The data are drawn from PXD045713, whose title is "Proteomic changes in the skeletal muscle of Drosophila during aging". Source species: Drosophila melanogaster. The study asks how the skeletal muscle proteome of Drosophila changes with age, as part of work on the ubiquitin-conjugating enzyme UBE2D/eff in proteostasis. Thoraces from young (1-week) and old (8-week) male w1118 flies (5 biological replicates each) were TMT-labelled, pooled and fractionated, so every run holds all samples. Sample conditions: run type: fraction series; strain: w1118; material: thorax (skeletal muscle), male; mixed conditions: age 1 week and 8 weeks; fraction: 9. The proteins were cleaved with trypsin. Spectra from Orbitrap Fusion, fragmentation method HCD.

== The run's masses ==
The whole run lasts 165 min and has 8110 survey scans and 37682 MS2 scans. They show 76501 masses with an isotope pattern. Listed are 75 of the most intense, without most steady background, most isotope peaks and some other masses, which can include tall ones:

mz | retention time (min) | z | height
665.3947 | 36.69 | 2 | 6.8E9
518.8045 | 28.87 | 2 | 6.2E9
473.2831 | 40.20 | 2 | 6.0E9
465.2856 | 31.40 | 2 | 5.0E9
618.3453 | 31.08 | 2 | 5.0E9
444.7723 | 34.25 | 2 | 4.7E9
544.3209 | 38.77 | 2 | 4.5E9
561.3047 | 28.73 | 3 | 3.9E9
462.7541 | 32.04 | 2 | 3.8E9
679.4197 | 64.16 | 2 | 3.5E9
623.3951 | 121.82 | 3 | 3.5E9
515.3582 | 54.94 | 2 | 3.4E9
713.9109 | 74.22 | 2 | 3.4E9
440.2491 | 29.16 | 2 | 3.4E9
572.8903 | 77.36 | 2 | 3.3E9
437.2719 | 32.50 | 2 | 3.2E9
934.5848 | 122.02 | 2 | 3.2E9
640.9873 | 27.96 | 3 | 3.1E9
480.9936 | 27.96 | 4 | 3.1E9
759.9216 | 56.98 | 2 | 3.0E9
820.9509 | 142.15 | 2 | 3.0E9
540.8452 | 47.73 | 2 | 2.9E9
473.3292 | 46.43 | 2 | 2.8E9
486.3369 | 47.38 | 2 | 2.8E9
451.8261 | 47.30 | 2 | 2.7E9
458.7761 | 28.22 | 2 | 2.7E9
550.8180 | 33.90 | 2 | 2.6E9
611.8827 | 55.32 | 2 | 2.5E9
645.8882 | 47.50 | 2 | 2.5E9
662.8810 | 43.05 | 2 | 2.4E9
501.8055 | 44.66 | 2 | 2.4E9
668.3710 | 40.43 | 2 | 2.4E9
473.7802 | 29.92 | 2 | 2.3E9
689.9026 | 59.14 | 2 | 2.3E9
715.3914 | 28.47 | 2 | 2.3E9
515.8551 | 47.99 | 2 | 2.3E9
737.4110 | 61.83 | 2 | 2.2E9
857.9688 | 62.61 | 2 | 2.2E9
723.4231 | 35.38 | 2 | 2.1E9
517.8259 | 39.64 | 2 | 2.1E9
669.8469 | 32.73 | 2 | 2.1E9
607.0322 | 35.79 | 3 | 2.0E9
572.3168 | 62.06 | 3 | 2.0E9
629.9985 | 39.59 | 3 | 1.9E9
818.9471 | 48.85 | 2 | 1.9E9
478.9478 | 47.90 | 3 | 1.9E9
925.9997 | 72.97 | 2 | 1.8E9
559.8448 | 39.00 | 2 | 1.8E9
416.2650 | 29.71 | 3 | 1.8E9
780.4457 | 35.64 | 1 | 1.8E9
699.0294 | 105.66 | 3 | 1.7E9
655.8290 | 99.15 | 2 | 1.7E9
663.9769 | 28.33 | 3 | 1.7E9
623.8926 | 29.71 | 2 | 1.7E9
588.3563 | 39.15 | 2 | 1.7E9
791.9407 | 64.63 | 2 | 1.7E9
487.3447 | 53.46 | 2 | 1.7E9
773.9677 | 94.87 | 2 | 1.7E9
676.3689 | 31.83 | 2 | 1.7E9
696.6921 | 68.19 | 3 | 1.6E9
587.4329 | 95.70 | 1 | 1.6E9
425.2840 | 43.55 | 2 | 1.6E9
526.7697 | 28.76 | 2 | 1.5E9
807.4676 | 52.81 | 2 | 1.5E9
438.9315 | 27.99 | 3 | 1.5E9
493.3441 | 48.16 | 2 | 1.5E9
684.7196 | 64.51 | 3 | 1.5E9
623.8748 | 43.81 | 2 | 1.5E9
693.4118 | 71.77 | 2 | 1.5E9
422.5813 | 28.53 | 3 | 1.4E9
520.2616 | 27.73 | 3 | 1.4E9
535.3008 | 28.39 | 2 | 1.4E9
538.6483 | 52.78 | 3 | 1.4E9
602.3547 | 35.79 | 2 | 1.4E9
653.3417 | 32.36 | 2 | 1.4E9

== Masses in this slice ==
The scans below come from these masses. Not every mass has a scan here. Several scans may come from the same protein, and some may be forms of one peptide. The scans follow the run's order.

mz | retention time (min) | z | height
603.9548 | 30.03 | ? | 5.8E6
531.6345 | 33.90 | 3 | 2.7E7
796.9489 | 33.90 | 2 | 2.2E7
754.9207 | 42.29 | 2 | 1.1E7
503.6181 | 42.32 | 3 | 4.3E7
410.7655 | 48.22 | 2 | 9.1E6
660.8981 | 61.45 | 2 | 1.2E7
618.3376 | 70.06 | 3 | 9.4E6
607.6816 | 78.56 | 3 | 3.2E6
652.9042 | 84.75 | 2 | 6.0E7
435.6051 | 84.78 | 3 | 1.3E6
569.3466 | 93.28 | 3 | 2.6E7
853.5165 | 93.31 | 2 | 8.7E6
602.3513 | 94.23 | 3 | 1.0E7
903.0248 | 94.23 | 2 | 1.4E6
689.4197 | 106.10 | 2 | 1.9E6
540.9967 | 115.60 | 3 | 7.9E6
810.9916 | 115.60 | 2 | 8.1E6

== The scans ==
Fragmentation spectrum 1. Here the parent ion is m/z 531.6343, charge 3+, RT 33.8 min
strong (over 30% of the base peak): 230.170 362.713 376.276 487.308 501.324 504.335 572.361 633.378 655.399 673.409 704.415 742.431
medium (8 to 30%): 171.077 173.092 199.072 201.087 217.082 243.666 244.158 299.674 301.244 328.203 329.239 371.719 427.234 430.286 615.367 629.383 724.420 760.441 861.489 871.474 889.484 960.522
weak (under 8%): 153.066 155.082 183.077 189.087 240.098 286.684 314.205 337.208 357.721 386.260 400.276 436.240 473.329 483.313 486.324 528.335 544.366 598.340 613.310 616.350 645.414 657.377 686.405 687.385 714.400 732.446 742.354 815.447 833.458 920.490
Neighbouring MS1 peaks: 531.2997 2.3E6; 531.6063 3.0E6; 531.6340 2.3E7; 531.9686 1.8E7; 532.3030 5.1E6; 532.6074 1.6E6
Likeliest peptide: [TMT6plex]-VTAATSEAEQK[TMT6plex]
Confidence: near certain
Identified fragments:
| m/z | ion |
|---|---|
| 155.082 | internal TA-18 |
| 171.077 | internal TS-18 |
| 173.092 | internal TA |
| 183.077 | internal EA-18 |
| 189.087 | internal TS |
| 199.072 | internal SE-18 |
| 201.087 | internal EA |
| 217.082 | internal SE |
| 230.170 | intact tag |
| 244.158 | y2-17^2 |
| 301.244 | a1 |
| 329.239 | b1 |
| 376.276 | y1 |
| 430.286 | b2 |
| 473.329 | a3 |
| 483.313 | b3-18 |
| 486.324 | y2-18 |
| 487.308 | y2-17 |
| 501.324 | b3 |
| 504.335 | y2 |
| 544.366 | a4 |
| 572.361 | b4 |
| 615.367 | y3-18 |
| 616.350 | y3-17 |
| 633.378 | y3 |
| 645.414 | a5 |
| 655.399 | b5-18 |
| 673.409 | b5 |
| 686.405 | y4-18 |
| 687.385 | y4-17 |
| 704.415 | y4 |
| 732.446 | a6 |
| 742.431 | b6-18 |
| 760.441 | b6 |
| 815.447 | y5-18 |
| 833.458 | y5 |
| 861.489 | a7 |
| 871.474 | b7-18 |
| 889.484 | b7 |
| 920.490 | y6 |
| 960.522 | b8 |
Likely interfering peptide: [TMT6plex]-GLQEGHEYQFR (3+), giving b2 400.276, b3 528.335, y4 613.310, b4 657.377, b5 714.400, y5 742.354

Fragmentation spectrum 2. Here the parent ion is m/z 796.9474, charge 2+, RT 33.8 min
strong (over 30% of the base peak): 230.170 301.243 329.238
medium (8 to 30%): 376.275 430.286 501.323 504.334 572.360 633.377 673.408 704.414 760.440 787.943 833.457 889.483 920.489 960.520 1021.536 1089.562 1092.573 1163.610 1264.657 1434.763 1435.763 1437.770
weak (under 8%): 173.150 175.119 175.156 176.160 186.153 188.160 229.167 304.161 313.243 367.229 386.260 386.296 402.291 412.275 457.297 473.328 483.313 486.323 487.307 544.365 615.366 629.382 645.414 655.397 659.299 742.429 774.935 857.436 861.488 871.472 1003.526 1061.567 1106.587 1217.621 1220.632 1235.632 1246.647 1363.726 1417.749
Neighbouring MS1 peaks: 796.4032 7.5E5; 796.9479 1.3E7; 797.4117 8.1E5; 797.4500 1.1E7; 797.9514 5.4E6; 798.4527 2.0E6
The same neutral mass as scan 1, at another charge and at about the same time. Shared peaks include scan 1's b7, b8, y1, y2, y3, y4, y5 and y6.
Likeliest peptide: [TMT6plex]-VTAATSEAEQK[TMT6plex]
Confidence: near certain
Identified fragments:
| m/z | ion |
|---|---|
| 230.170 | intact tag |
| 301.243 | a1 |
| 329.238 | b1 |
| 376.275 | y1 |
| 402.291 | a2 |
| 412.275 | b2-18 |
| 430.286 | b2 |
| 473.328 | a3 |
| 483.313 | b3-18 |
| 486.323 | y2-18 |
| 487.307 | y2-17 |
| 501.323 | b3 |
| 504.334 | y2 |
| 544.365 | a4 |
| 572.360 | b4 |
| 615.366 | y3-18 |
| 633.377 | y3 |
| 645.414 | a5 |
| 655.397 | b5-18 |
| 673.408 | b5 |
| 704.414 | y4 |
| 742.429 | b6-18 |
| 760.440 | b6 |
| 787.943 | precursor-18^2 |
| 833.457 | y5 |
| 861.488 | a7 |
| 871.472 | b7-18 |
| 889.483 | b7 |
| 920.489 | y6 |
| 960.520 | b8 |
| 1003.526 | y7-18 |
| 1021.536 | y7 |
| 1061.567 | a9 |
| 1089.562 | b9 |
| 1092.573 | y8 |
| 1163.610 | y9 |
| 1217.621 | b10 |
| 1246.647 | y10-18 |
| 1264.657 | y10 |

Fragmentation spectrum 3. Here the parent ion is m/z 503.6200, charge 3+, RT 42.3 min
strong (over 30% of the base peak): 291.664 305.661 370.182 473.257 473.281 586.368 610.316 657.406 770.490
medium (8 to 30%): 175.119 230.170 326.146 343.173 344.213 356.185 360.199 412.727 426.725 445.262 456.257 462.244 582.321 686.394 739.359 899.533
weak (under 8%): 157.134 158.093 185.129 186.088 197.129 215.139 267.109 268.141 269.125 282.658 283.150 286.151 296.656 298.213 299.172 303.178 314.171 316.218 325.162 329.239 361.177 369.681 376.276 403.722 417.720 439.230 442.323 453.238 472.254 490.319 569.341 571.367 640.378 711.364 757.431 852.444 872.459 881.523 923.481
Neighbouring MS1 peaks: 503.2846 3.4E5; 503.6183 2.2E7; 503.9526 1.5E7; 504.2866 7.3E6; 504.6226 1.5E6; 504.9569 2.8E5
Likeliest peptide: [TMT6plex]-NEHEIAILGQR
Confidence: near certain
Identified fragments:
| m/z | ion |
|---|---|
| 157.134 | internal IA-28 |
| 158.093 | y1-17 |
| 175.119 | y1 |
| 185.129 | internal IA |
| 186.088 | internal GQ |
| 230.170 | intact tag |
| 267.109 | internal EH |
| 286.151 | y2-17 |
| 296.656 | b3-18^2 |
| 298.213 | internal IAI |
| 299.172 | internal LGQ |
| 303.178 | y2 |
| 305.661 | b3^2 |
| 314.171 | internal EIA |
| 316.218 | a1 |
| 343.173 | y3-17 |
| 344.213 | b1 |
| 360.199 | y3 |
| 361.177 | b4-18^2 |
| 370.182 | b4^2 |
| 417.720 | b5-18^2 |
| 426.725 | b5^2 |
| 445.262 | a2 |
| 453.238 | b6-18^2 |
| 456.257 | y4-17 |
| 462.244 | b6^2 |
| 473.257 | b2 |
| 473.281 | y4 |
| 569.341 | y5-17 |
| 582.321 | a3 |
| 586.368 | y5 |
| 610.316 | b3 |
| 640.378 | y6-17 |
| 657.406 | y6 |
| 711.364 | a4 |
| 739.359 | b4 |
| 770.490 | y7 |
| 852.444 | b5 |
| 881.523 | y8-18 |
| 899.533 | y8 |
| 923.481 | b6 |

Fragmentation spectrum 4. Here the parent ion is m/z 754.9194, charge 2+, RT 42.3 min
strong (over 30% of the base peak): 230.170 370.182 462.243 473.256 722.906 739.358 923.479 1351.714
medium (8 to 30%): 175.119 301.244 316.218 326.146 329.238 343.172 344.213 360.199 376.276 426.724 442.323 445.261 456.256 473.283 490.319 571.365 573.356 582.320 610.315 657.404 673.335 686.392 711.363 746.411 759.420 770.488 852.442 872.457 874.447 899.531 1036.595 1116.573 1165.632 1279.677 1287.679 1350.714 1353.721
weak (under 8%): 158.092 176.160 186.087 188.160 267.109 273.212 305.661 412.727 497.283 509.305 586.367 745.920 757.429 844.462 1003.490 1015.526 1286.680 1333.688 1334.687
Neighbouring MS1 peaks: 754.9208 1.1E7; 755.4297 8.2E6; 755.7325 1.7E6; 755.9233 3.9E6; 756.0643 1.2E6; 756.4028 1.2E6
The same neutral mass as scan 3, at another charge and at about the same time. The peaks in common include that scan's b6^2, y1, y3, y4, y5, y6, y7 and y8.
Likeliest peptide: [TMT6plex]-NEHEIAILGQR
Confidence: near certain
Identified fragments:
| m/z | ion |
|---|---|
| 158.092 | y1-17 |
| 175.119 | y1 |
| 186.087 | internal GQ |
| 230.170 | intact tag |
| 267.109 | internal EH |
| 316.218 | a1 |
| 343.172 | y3-17 |
| 344.213 | b1 |
| 360.199 | y3 |
| 426.724 | b5^2 |
| 445.261 | a2 |
| 456.256 | y4-17 |
| 462.243 | b6^2 |
| 473.256 | b2 |
| 473.283 | y4 |
| 582.320 | a3 |
| 586.367 | y5 |
| 610.315 | b3 |
| 657.404 | y6 |
| 711.363 | a4 |
| 739.358 | b4 |
| 745.920 | precursor-18^2 |
| 746.411 | precursor-17^2 |
| 770.488 | y7 |
| 852.442 | b5 |
| 899.531 | y8 |
| 923.479 | b6 |
| 1036.595 | y9 |
| 1165.632 | y10 |
Likely interfering peptide: [TMT6plex]-VLEDADM[Oxidation]NK[TMT6plex] (2+), giving y1 376.276, b2 442.323, y2 490.319, b3 571.365, b4 686.392, b5 757.429, b6 872.457

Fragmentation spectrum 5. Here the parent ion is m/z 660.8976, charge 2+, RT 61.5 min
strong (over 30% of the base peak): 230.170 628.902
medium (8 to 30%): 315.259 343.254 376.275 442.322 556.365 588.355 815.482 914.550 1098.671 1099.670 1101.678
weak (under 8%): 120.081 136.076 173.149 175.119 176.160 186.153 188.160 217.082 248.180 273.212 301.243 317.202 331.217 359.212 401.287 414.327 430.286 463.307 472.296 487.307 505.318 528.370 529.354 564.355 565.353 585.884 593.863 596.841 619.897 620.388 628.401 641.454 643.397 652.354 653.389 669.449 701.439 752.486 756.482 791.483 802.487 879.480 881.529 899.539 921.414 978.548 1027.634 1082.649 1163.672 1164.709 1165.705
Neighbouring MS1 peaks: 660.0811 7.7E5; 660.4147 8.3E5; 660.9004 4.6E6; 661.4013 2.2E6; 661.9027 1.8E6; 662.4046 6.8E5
Likeliest peptide: [TMT6plex]-IVNLM[Oxidation]EK[TMT6plex]
Confidence: very likely
Identified fragments:
| m/z | ion |
|---|---|
| 230.170 | intact tag |
| 315.259 | a1 |
| 343.254 | b1 |
| 376.275 | y1 |
| 414.327 | a2 |
| 442.322 | b2 |
| 487.307 | y2-18 |
| 505.318 | y2 |
| 528.370 | a3 |
| 556.365 | b3 |
| 588.355 | y3-64 |
| 628.902 | precursor-64^2 |
| 641.454 | a4 |
| 652.354 | y3 |
| 669.449 | b4 |
| 701.439 | y4-64 |
| 752.486 | b5-64 |
| 815.482 | y5-64 |
| 879.480 | y5 |
| 881.529 | b6-64 |
| 914.550 | y6-64 |
| 978.548 | y6 |

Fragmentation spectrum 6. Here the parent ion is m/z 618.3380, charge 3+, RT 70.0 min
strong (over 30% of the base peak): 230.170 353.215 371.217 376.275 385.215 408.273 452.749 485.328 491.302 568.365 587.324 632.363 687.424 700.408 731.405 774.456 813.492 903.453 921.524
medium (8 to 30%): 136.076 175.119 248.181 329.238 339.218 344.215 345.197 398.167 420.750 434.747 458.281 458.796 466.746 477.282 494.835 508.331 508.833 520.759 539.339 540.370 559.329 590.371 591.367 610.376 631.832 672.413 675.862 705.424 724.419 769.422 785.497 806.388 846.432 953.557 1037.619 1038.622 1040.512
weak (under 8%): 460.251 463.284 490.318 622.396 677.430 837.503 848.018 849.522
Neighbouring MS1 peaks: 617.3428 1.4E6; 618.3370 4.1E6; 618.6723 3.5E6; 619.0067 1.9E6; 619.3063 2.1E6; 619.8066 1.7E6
Likeliest peptide: [TMT6plex]-DLELLHGDGTIVGER
Confidence: near certain
Identified fragments:
| m/z | ion |
|---|---|
| 175.119 | y1 |
| 230.170 | intact tag |
| 345.197 | b1 |
| 458.281 | b2 |
| 460.251 | y4 |
| 520.759 | y10^2 |
| 559.329 | a3 |
| 587.324 | b3 |
| 631.832 | b10-18^2 |
| 672.413 | a4 |
| 700.408 | b4 |
| 731.405 | y7 |
| 785.497 | a5 |
| 813.492 | b5 |
| 846.432 | y8 |
| 903.453 | y9 |
| 1040.512 | y10 |
Likely interfering peptide: [TMT6plex]-VVGM[Oxidation]HYFSPVDK[TMT6plex] (3+), giving y1 376.275, b3 485.328, y2 491.302, y3 590.371, b4 632.363, y4 687.424, b5 769.422, y5 774.456, y6 921.524

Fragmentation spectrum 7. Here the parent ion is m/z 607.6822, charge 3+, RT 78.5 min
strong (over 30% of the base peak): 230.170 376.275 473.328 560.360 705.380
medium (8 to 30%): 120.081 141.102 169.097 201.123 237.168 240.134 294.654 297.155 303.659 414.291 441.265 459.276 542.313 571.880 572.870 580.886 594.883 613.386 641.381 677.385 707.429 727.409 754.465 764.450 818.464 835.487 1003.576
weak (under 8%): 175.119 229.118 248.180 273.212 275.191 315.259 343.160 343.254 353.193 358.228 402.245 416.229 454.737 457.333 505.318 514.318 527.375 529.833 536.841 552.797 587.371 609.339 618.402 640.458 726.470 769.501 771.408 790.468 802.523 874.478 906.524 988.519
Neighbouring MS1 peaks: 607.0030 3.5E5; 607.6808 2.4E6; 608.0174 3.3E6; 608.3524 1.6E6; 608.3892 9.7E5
Likeliest peptide: [TMT6plex]-GATM[Oxidation]VLPAAGFSPK[TMT6plex]
Confidence: near certain
Identified fragments:
| m/z | ion |
|---|---|
| 120.081 | imm F |
| 141.102 | internal PA-28 |
| 169.097 | internal PA |
| 230.170 | intact tag |
| 237.168 | y2^2 |
| 240.134 | internal PAA |
| 297.155 | internal PAAG |
| 358.228 | b2 |
| 376.275 | y1 |
| 441.265 | b3-18 |
| 459.276 | b3 |
| 473.328 | y2 |
| 542.313 | b4-64 |
| 560.360 | y3 |
| 641.381 | b5-64 |
| 677.385 | a5 |
| 705.380 | b5 |
| 707.429 | y4 |
| 754.465 | b6-64 |
| 764.450 | y5 |
| 790.468 | a6 |
| 818.464 | b6 |
| 835.487 | y6 |
| 906.524 | y7 |
| 1003.576 | y8 |

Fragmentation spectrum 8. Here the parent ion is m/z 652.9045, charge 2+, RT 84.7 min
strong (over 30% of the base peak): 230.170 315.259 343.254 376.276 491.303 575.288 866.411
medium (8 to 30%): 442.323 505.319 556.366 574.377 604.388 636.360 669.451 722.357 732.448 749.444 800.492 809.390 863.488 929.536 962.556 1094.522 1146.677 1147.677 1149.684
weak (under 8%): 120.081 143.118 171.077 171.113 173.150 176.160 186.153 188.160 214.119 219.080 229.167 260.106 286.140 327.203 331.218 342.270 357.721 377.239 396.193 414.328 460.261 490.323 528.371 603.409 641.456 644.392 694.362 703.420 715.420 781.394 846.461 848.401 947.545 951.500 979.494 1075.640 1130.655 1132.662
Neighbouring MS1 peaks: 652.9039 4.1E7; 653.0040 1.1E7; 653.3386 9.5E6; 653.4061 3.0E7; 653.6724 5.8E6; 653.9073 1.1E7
Relative to scan 5, the neutral mass is about 15.99 Da lighter. Shared peaks include scan 5's b1, b2, b3, b4, y1 and y2. Shifted by that mass: scan 5's y3 to 636.360, y5 to 863.488, y6 to 962.556.
Likeliest peptide: [TMT6plex]-IVNLMEK[TMT6plex]
Confidence: near certain
Identified fragments:
| m/z | ion |
|---|---|
| 214.119 | internal VN |
| 230.170 | intact tag |
| 315.259 | a1 |
| 327.203 | internal VNL |
| 343.254 | b1 |
| 376.276 | y1 |
| 414.328 | a2 |
| 442.323 | b2 |
| 505.319 | y2 |
| 528.371 | a3 |
| 556.366 | b3 |
| 636.360 | y3 |
| 641.456 | a4 |
| 644.392 | precursor-17^2 |
| 669.451 | b4 |
| 749.444 | y4 |
| 800.492 | b5 |
| 846.461 | y5-17 |
| 863.488 | y5 |
| 929.536 | b6 |
| 962.556 | y6 |
Likely interfering peptide: [TMT6plex]-TEDFSGIDMQLDK[TMT6plex] (3+), giving b2 460.261, y2 491.303, b3 575.288, y3 604.388, b4 722.357, y4 732.448, b5 809.390, b6 866.411, b7 979.494, b8 1094.522

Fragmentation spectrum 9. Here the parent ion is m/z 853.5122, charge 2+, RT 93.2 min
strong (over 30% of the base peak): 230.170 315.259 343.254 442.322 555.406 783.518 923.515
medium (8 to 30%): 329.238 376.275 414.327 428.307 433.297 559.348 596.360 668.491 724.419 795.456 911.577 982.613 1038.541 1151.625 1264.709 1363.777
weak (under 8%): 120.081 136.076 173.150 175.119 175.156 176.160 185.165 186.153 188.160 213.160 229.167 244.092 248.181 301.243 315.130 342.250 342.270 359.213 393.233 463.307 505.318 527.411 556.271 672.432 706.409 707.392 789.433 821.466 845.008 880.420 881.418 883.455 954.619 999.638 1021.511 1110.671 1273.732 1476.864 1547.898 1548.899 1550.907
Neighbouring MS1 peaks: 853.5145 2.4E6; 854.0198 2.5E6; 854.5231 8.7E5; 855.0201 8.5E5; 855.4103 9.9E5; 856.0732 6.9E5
Likeliest peptide: [TMT6plex]-IVILDAGAQYGK[TMT6plex]
Confidence: near certain
Identified fragments:
| m/z | ion |
|---|---|
| 136.076 | imm Y |
| 185.165 | internal VI-28 |
| 213.160 | internal VI |
| 230.170 | intact tag |
| 244.092 | internal DAG |
| 315.130 | internal DAGA |
| 315.259 | a1 |
| 343.254 | b1 |
| 376.275 | y1 |
| 414.327 | a2 |
| 433.297 | y2 |
| 442.322 | b2 |
| 527.411 | a3 |
| 555.406 | b3 |
| 596.360 | y3 |
| 668.491 | b4 |
| 706.409 | y4-18 |
| 707.392 | y4-17 |
| 724.419 | y4 |
| 783.518 | b5 |
| 795.456 | y5 |
| 845.008 | precursor-17^2 |
| 911.577 | b7 |
| 923.515 | y7 |
| 954.619 | a8 |
| 982.613 | b8 |
| 1021.511 | y8-17 |
| 1038.541 | y8 |
| 1110.671 | b9 |
| 1151.625 | y9 |
| 1264.709 | y10 |
| 1273.732 | b10 |
| 1363.777 | y11 |

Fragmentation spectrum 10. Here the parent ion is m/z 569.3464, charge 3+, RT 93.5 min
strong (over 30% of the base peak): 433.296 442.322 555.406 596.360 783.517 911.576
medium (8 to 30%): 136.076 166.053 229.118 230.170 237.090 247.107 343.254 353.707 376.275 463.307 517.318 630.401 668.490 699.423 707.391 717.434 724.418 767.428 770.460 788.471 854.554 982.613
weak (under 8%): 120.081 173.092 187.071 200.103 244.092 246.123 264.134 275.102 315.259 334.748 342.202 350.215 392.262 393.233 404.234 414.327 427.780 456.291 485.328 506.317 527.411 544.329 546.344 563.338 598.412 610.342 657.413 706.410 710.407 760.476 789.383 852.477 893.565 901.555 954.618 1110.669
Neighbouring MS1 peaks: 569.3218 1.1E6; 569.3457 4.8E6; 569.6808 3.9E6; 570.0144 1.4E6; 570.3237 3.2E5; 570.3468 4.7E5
The same neutral mass as scan 9, at another charge and at about the same time. The peaks in common include scan 9's b5, b7, b8, b9, y1, y2, y3 and y4.
Likeliest peptide: [TMT6plex]-IVILDAGAQYGK[TMT6plex]
Confidence: near certain
Identified fragments:
| m/z | ion |
|---|---|
| 136.076 | imm Y |
| 187.071 | internal DA |
| 200.103 | internal AQ |
| 229.118 | internal LD |
| 230.170 | intact tag |
| 244.092 | internal DAG |
| 315.259 | a1 |
| 342.202 | internal ILD |
| 343.254 | b1 |
| 376.275 | y1 |
| 414.327 | a2 |
| 433.296 | y2 |
| 442.322 | b2 |
| 527.411 | a3 |
| 555.406 | b3 |
| 563.338 | precursor-18^3 |
| 596.360 | y3 |
| 668.490 | b4 |
| 706.410 | y4-18 |
| 707.391 | y4-17 |
| 724.418 | y4 |
| 783.517 | b5 |
| 852.477 | y6 |
| 854.554 | b6 |
| 893.565 | b7-18 |
| 911.576 | b7 |
| 954.618 | a8 |
| 982.613 | b8 |
| 1110.669 | b9 |

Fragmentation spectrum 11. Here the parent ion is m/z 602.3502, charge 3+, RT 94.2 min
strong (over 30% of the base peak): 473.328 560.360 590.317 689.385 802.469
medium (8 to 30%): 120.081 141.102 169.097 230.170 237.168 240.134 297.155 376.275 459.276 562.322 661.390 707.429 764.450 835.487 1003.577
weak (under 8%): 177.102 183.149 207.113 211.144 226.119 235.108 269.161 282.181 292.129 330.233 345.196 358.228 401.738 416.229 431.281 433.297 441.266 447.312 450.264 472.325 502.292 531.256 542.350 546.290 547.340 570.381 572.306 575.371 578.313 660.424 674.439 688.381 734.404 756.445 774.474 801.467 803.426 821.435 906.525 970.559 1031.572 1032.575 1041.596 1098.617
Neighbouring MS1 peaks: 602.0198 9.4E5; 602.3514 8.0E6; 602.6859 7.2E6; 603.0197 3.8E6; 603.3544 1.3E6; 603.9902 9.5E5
Relative to scan 7, this peptide measures about 16.00 Da lighter. The peaks in common include that scan's y2, y2^2, y3, y4, y5, y6, y7 and y8. Shifted by that mass: that scan's b5 to 689.385, b6 to 802.469.
Likeliest peptide: [TMT6plex]-GATMVLPAAGFSPK[TMT6plex]
Confidence: near certain
Identified fragments:
| m/z | ion |
|---|---|
| 120.081 | imm F |
| 141.102 | internal PA-28 |
| 169.097 | internal PA |
| 183.149 | internal LP-28 |
| 207.113 | internal FS-28 |
| 211.144 | internal LP |
| 230.170 | intact tag |
| 235.108 | internal FS |
| 237.168 | y2^2 |
| 240.134 | internal PAA |
| 282.181 | internal LPA |
| 292.129 | internal GFS |
| 297.155 | internal PAAG |
| 330.233 | a2 |
| 358.228 | b2 |
| 376.275 | y1 |
| 431.281 | a3 |
| 441.266 | b3-18 |
| 459.276 | b3 |
| 473.328 | y2 |
| 502.292 | y8^2 |
| 531.256 | internal PAAGFS |
| 542.350 | y3-18 |
| 560.360 | y3 |
| 562.322 | a4 |
| 572.306 | b4-18 |
| 590.317 | b4 |
| 661.390 | a5 |
| 689.385 | b5 |
| 707.429 | y4 |
| 764.450 | y5 |
| 774.474 | a6 |
| 802.469 | b6 |
| 835.487 | y6 |
| 906.525 | y7 |
| 970.559 | b8 |
| 1003.577 | y8 |
| 1041.596 | b9 |
| 1098.617 | b10 |

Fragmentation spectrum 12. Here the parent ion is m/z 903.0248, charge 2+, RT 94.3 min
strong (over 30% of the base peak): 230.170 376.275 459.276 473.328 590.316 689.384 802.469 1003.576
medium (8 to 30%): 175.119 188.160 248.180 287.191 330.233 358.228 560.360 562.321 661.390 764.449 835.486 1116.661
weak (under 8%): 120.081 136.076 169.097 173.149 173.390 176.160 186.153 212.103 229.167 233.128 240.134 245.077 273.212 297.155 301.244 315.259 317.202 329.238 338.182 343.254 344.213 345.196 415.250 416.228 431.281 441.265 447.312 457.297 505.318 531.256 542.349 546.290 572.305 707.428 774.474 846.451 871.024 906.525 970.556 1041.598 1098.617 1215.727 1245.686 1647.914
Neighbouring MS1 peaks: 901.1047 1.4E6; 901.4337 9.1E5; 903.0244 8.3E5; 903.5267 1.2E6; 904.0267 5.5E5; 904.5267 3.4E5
The same neutral mass as scan 11, at another charge and at about the same time. The peaks in common include scan 11's y1, y2, y3, y4, y5, y6, y7 and y8.
Likeliest peptide: [TMT6plex]-GATMVLPAAGFSPK[TMT6plex]
Confidence: near certain
Identified fragments:
| m/z | ion |
|---|---|
| 120.081 | imm F |
| 169.097 | internal PA |
| 230.170 | intact tag |
| 240.134 | internal PAA |
| 287.191 | b1 |
| 297.155 | internal PAAG |
| 330.233 | a2 |
| 358.228 | b2 |
| 376.275 | y1 |
| 431.281 | a3 |
| 441.265 | b3-18 |
| 459.276 | b3 |
| 473.328 | y2 |
| 531.256 | internal PAAGFS |
| 542.349 | y3-18 |
| 560.360 | y3 |
| 562.321 | a4 |
| 572.305 | b4-18 |
| 590.316 | b4 |
| 661.390 | a5 |
| 689.384 | b5 |
| 707.428 | y4 |
| 764.449 | y5 |
| 774.474 | a6 |
| 802.469 | b6 |
| 835.486 | y6 |
| 906.525 | y7 |
| 970.556 | b8 |
| 1003.576 | y8 |
| 1041.598 | b9 |
| 1098.617 | b10 |
| 1116.661 | y9 |
| 1215.727 | y10 |
| 1245.686 | b11 |

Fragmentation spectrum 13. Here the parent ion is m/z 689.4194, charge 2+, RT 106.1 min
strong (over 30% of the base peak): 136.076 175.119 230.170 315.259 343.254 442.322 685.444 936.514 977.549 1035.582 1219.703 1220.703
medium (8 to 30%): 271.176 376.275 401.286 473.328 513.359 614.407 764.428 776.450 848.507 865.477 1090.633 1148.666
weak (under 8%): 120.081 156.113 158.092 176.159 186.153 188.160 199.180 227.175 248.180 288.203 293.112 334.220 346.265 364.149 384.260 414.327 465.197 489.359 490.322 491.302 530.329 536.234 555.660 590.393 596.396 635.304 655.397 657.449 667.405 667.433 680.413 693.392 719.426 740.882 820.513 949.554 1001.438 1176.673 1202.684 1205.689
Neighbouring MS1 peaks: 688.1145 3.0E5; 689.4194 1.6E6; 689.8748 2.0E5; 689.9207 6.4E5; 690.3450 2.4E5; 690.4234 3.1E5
Likeliest peptide: [TMT6plex]-LVATAYEILR
Confidence: near certain
Identified fragments:
| m/z | ion |
|---|---|
| 136.076 | imm Y |
| 158.092 | y1-17 |
| 175.119 | y1 |
| 199.180 | internal IL-28 |
| 227.175 | internal IL |
| 230.170 | intact tag |
| 271.176 | y2-17 |
| 288.203 | y2 |
| 293.112 | internal YE |
| 315.259 | a1 |
| 343.254 | b1 |
| 364.149 | internal AYE |
| 384.260 | y3-17 |
| 401.286 | y3 |
| 414.327 | a2 |
| 442.322 | b2 |
| 465.197 | internal TAYE |
| 513.359 | b3 |
| 530.329 | y4 |
| 596.396 | b4-18 |
| 614.407 | b4 |
| 657.449 | a5 |
| 667.433 | b5-18 |
| 680.413 | precursor-18^2 |
| 685.444 | b5 |
| 693.392 | y5 |
| 764.428 | y6 |
| 820.513 | a6 |
| 848.507 | b6 |
| 865.477 | y7 |
| 936.514 | y8 |
| 949.554 | a7 |
| 977.549 | b7 |
| 1035.582 | y9 |
| 1090.633 | b8 |

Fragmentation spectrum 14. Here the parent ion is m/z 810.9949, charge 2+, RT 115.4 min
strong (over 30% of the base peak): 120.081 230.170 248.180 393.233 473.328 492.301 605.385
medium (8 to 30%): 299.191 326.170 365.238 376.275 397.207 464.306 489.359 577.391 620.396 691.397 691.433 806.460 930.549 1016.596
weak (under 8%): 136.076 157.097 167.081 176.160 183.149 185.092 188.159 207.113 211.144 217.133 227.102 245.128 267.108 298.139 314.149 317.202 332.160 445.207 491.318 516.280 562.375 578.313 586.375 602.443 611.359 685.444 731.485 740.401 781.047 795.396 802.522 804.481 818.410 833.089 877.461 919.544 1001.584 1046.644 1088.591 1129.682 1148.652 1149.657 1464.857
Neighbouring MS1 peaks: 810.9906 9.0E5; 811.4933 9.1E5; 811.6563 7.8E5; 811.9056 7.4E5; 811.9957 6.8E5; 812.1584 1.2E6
Likeliest peptide: [TMT6plex]-YVIPIDAFPK[TMT6plex]
Confidence: near certain
Identified fragments:
| m/z | ion |
|---|---|
| 120.081 | imm F |
| 136.076 | imm Y |
| 183.149 | internal IP-28 |
| 211.144 | internal IP |
| 217.133 | internal FP-28 |
| 230.170 | intact tag |
| 245.128 | internal FP |
| 326.170 | internal PID |
| 365.238 | a1 |
| 376.275 | y1 |
| 393.233 | b1 |
| 397.207 | internal PIDA |
| 464.306 | a2 |
| 473.328 | y2 |
| 492.301 | b2 |
| 577.391 | a3 |
| 605.385 | b3 |
| 620.396 | y3 |
| 691.433 | y4 |
| 806.460 | y5 |
| 919.544 | y6 |
| 930.549 | b6 |
| 1001.584 | b7 |
| 1016.596 | y7 |
| 1129.682 | y8 |
| 1148.652 | b8 |
| 1149.657 | b8 isotope |

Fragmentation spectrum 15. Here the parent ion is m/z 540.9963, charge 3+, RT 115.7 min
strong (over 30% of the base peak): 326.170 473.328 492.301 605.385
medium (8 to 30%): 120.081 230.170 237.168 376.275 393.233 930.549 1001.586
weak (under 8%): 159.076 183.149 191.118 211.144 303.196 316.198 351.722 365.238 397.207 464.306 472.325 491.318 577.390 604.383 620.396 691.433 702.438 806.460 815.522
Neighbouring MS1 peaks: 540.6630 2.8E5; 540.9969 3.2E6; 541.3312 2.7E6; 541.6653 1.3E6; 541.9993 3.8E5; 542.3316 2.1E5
The same neutral mass as scan 14, at another charge and at about the same time. The peaks in common include that scan's b3, b6, b7, y1, y2, y3, y4 and y5.
Likeliest peptide: [TMT6plex]-YVIPIDAFPK[TMT6plex]
Confidence: near certain
Identified fragments:
| m/z | ion |
|---|---|
| 120.081 | imm F |
| 183.149 | internal IP-28 |
| 211.144 | internal IP |
| 230.170 | intact tag |
| 237.168 | y2^2 |
| 326.170 | internal PID |
| 365.238 | a1 |
| 376.275 | y1 |
| 393.233 | b1 |
| 397.207 | internal PIDA |
| 464.306 | a2 |
| 473.328 | y2 |
| 492.301 | b2 |
| 577.390 | a3 |
| 605.385 | b3 |
| 620.396 | y3 |
| 691.433 | y4 |
| 702.438 | b4 |
| 806.460 | y5 |
| 815.522 | b5 |
| 930.549 | b6 |
| 1001.586 | b7 |

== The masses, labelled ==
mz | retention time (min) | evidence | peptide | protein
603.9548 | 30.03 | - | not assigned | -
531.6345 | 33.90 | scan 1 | [TMT6plex]-VTAATSEAEQK[TMT6plex] | bur
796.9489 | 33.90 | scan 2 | [TMT6plex]-VTAATSEAEQK[TMT6plex] | bur
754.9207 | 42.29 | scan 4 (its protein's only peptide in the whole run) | [TMT6plex]-NEHEIAILGQR | SD19372p (Q8MRW0) (rests on one peptide)
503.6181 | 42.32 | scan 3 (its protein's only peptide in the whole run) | [TMT6plex]-NEHEIAILGQR | SD19372p (Q8MRW0) (rests on one peptide)
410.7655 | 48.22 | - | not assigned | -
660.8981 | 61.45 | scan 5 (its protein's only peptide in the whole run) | [TMT6plex]-IVNLM[Oxidation]EK[TMT6plex] | GstE3 (rests on one peptide)
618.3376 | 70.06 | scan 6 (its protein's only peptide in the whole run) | [TMT6plex]-DLELLHGDGTIVGER | Uncharacterized protein, isoform C (X2JAE9) (rests on one peptide)
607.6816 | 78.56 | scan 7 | [TMT6plex]-GATM[Oxidation]VLPAAGFSPK[TMT6plex] | Acsf2
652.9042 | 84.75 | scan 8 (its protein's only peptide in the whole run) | [TMT6plex]-IVNLMEK[TMT6plex] | GstE3 (rests on one peptide)
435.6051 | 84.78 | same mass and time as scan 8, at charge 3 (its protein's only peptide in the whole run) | [TMT6plex]-IVNLMEK[TMT6plex] | GstE3 (rests on one peptide)
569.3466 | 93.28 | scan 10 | [TMT6plex]-IVILDAGAQYGK[TMT6plex] | bur
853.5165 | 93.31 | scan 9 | [TMT6plex]-IVILDAGAQYGK[TMT6plex] | bur
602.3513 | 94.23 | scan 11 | [TMT6plex]-GATMVLPAAGFSPK[TMT6plex] | Acsf2
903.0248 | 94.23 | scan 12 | [TMT6plex]-GATMVLPAAGFSPK[TMT6plex] | Acsf2
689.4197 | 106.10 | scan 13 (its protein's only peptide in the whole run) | [TMT6plex]-LVATAYEILR | CG7872 (rests on one peptide)
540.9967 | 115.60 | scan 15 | [TMT6plex]-YVIPIDAFPK[TMT6plex] | Acsf2
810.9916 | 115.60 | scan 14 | [TMT6plex]-YVIPIDAFPK[TMT6plex] | Acsf2

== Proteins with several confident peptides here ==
- Scans 1, 2, 9 and 10: 2 peptides of GMP synthase (glutamine-hydrolyzing) (bur, Q8WSN4). These scans cover residues 19-30 and 475-485 of its 720 residues.
- Scans 7, 11, 12, 14 and 15: 2 peptides of Medium-chain acyl-CoA ligase ACSF2, mitochondrial (Acsf2, Q9VMR6). These scans cover residues 296-309 and 557-566 of its 593 residues.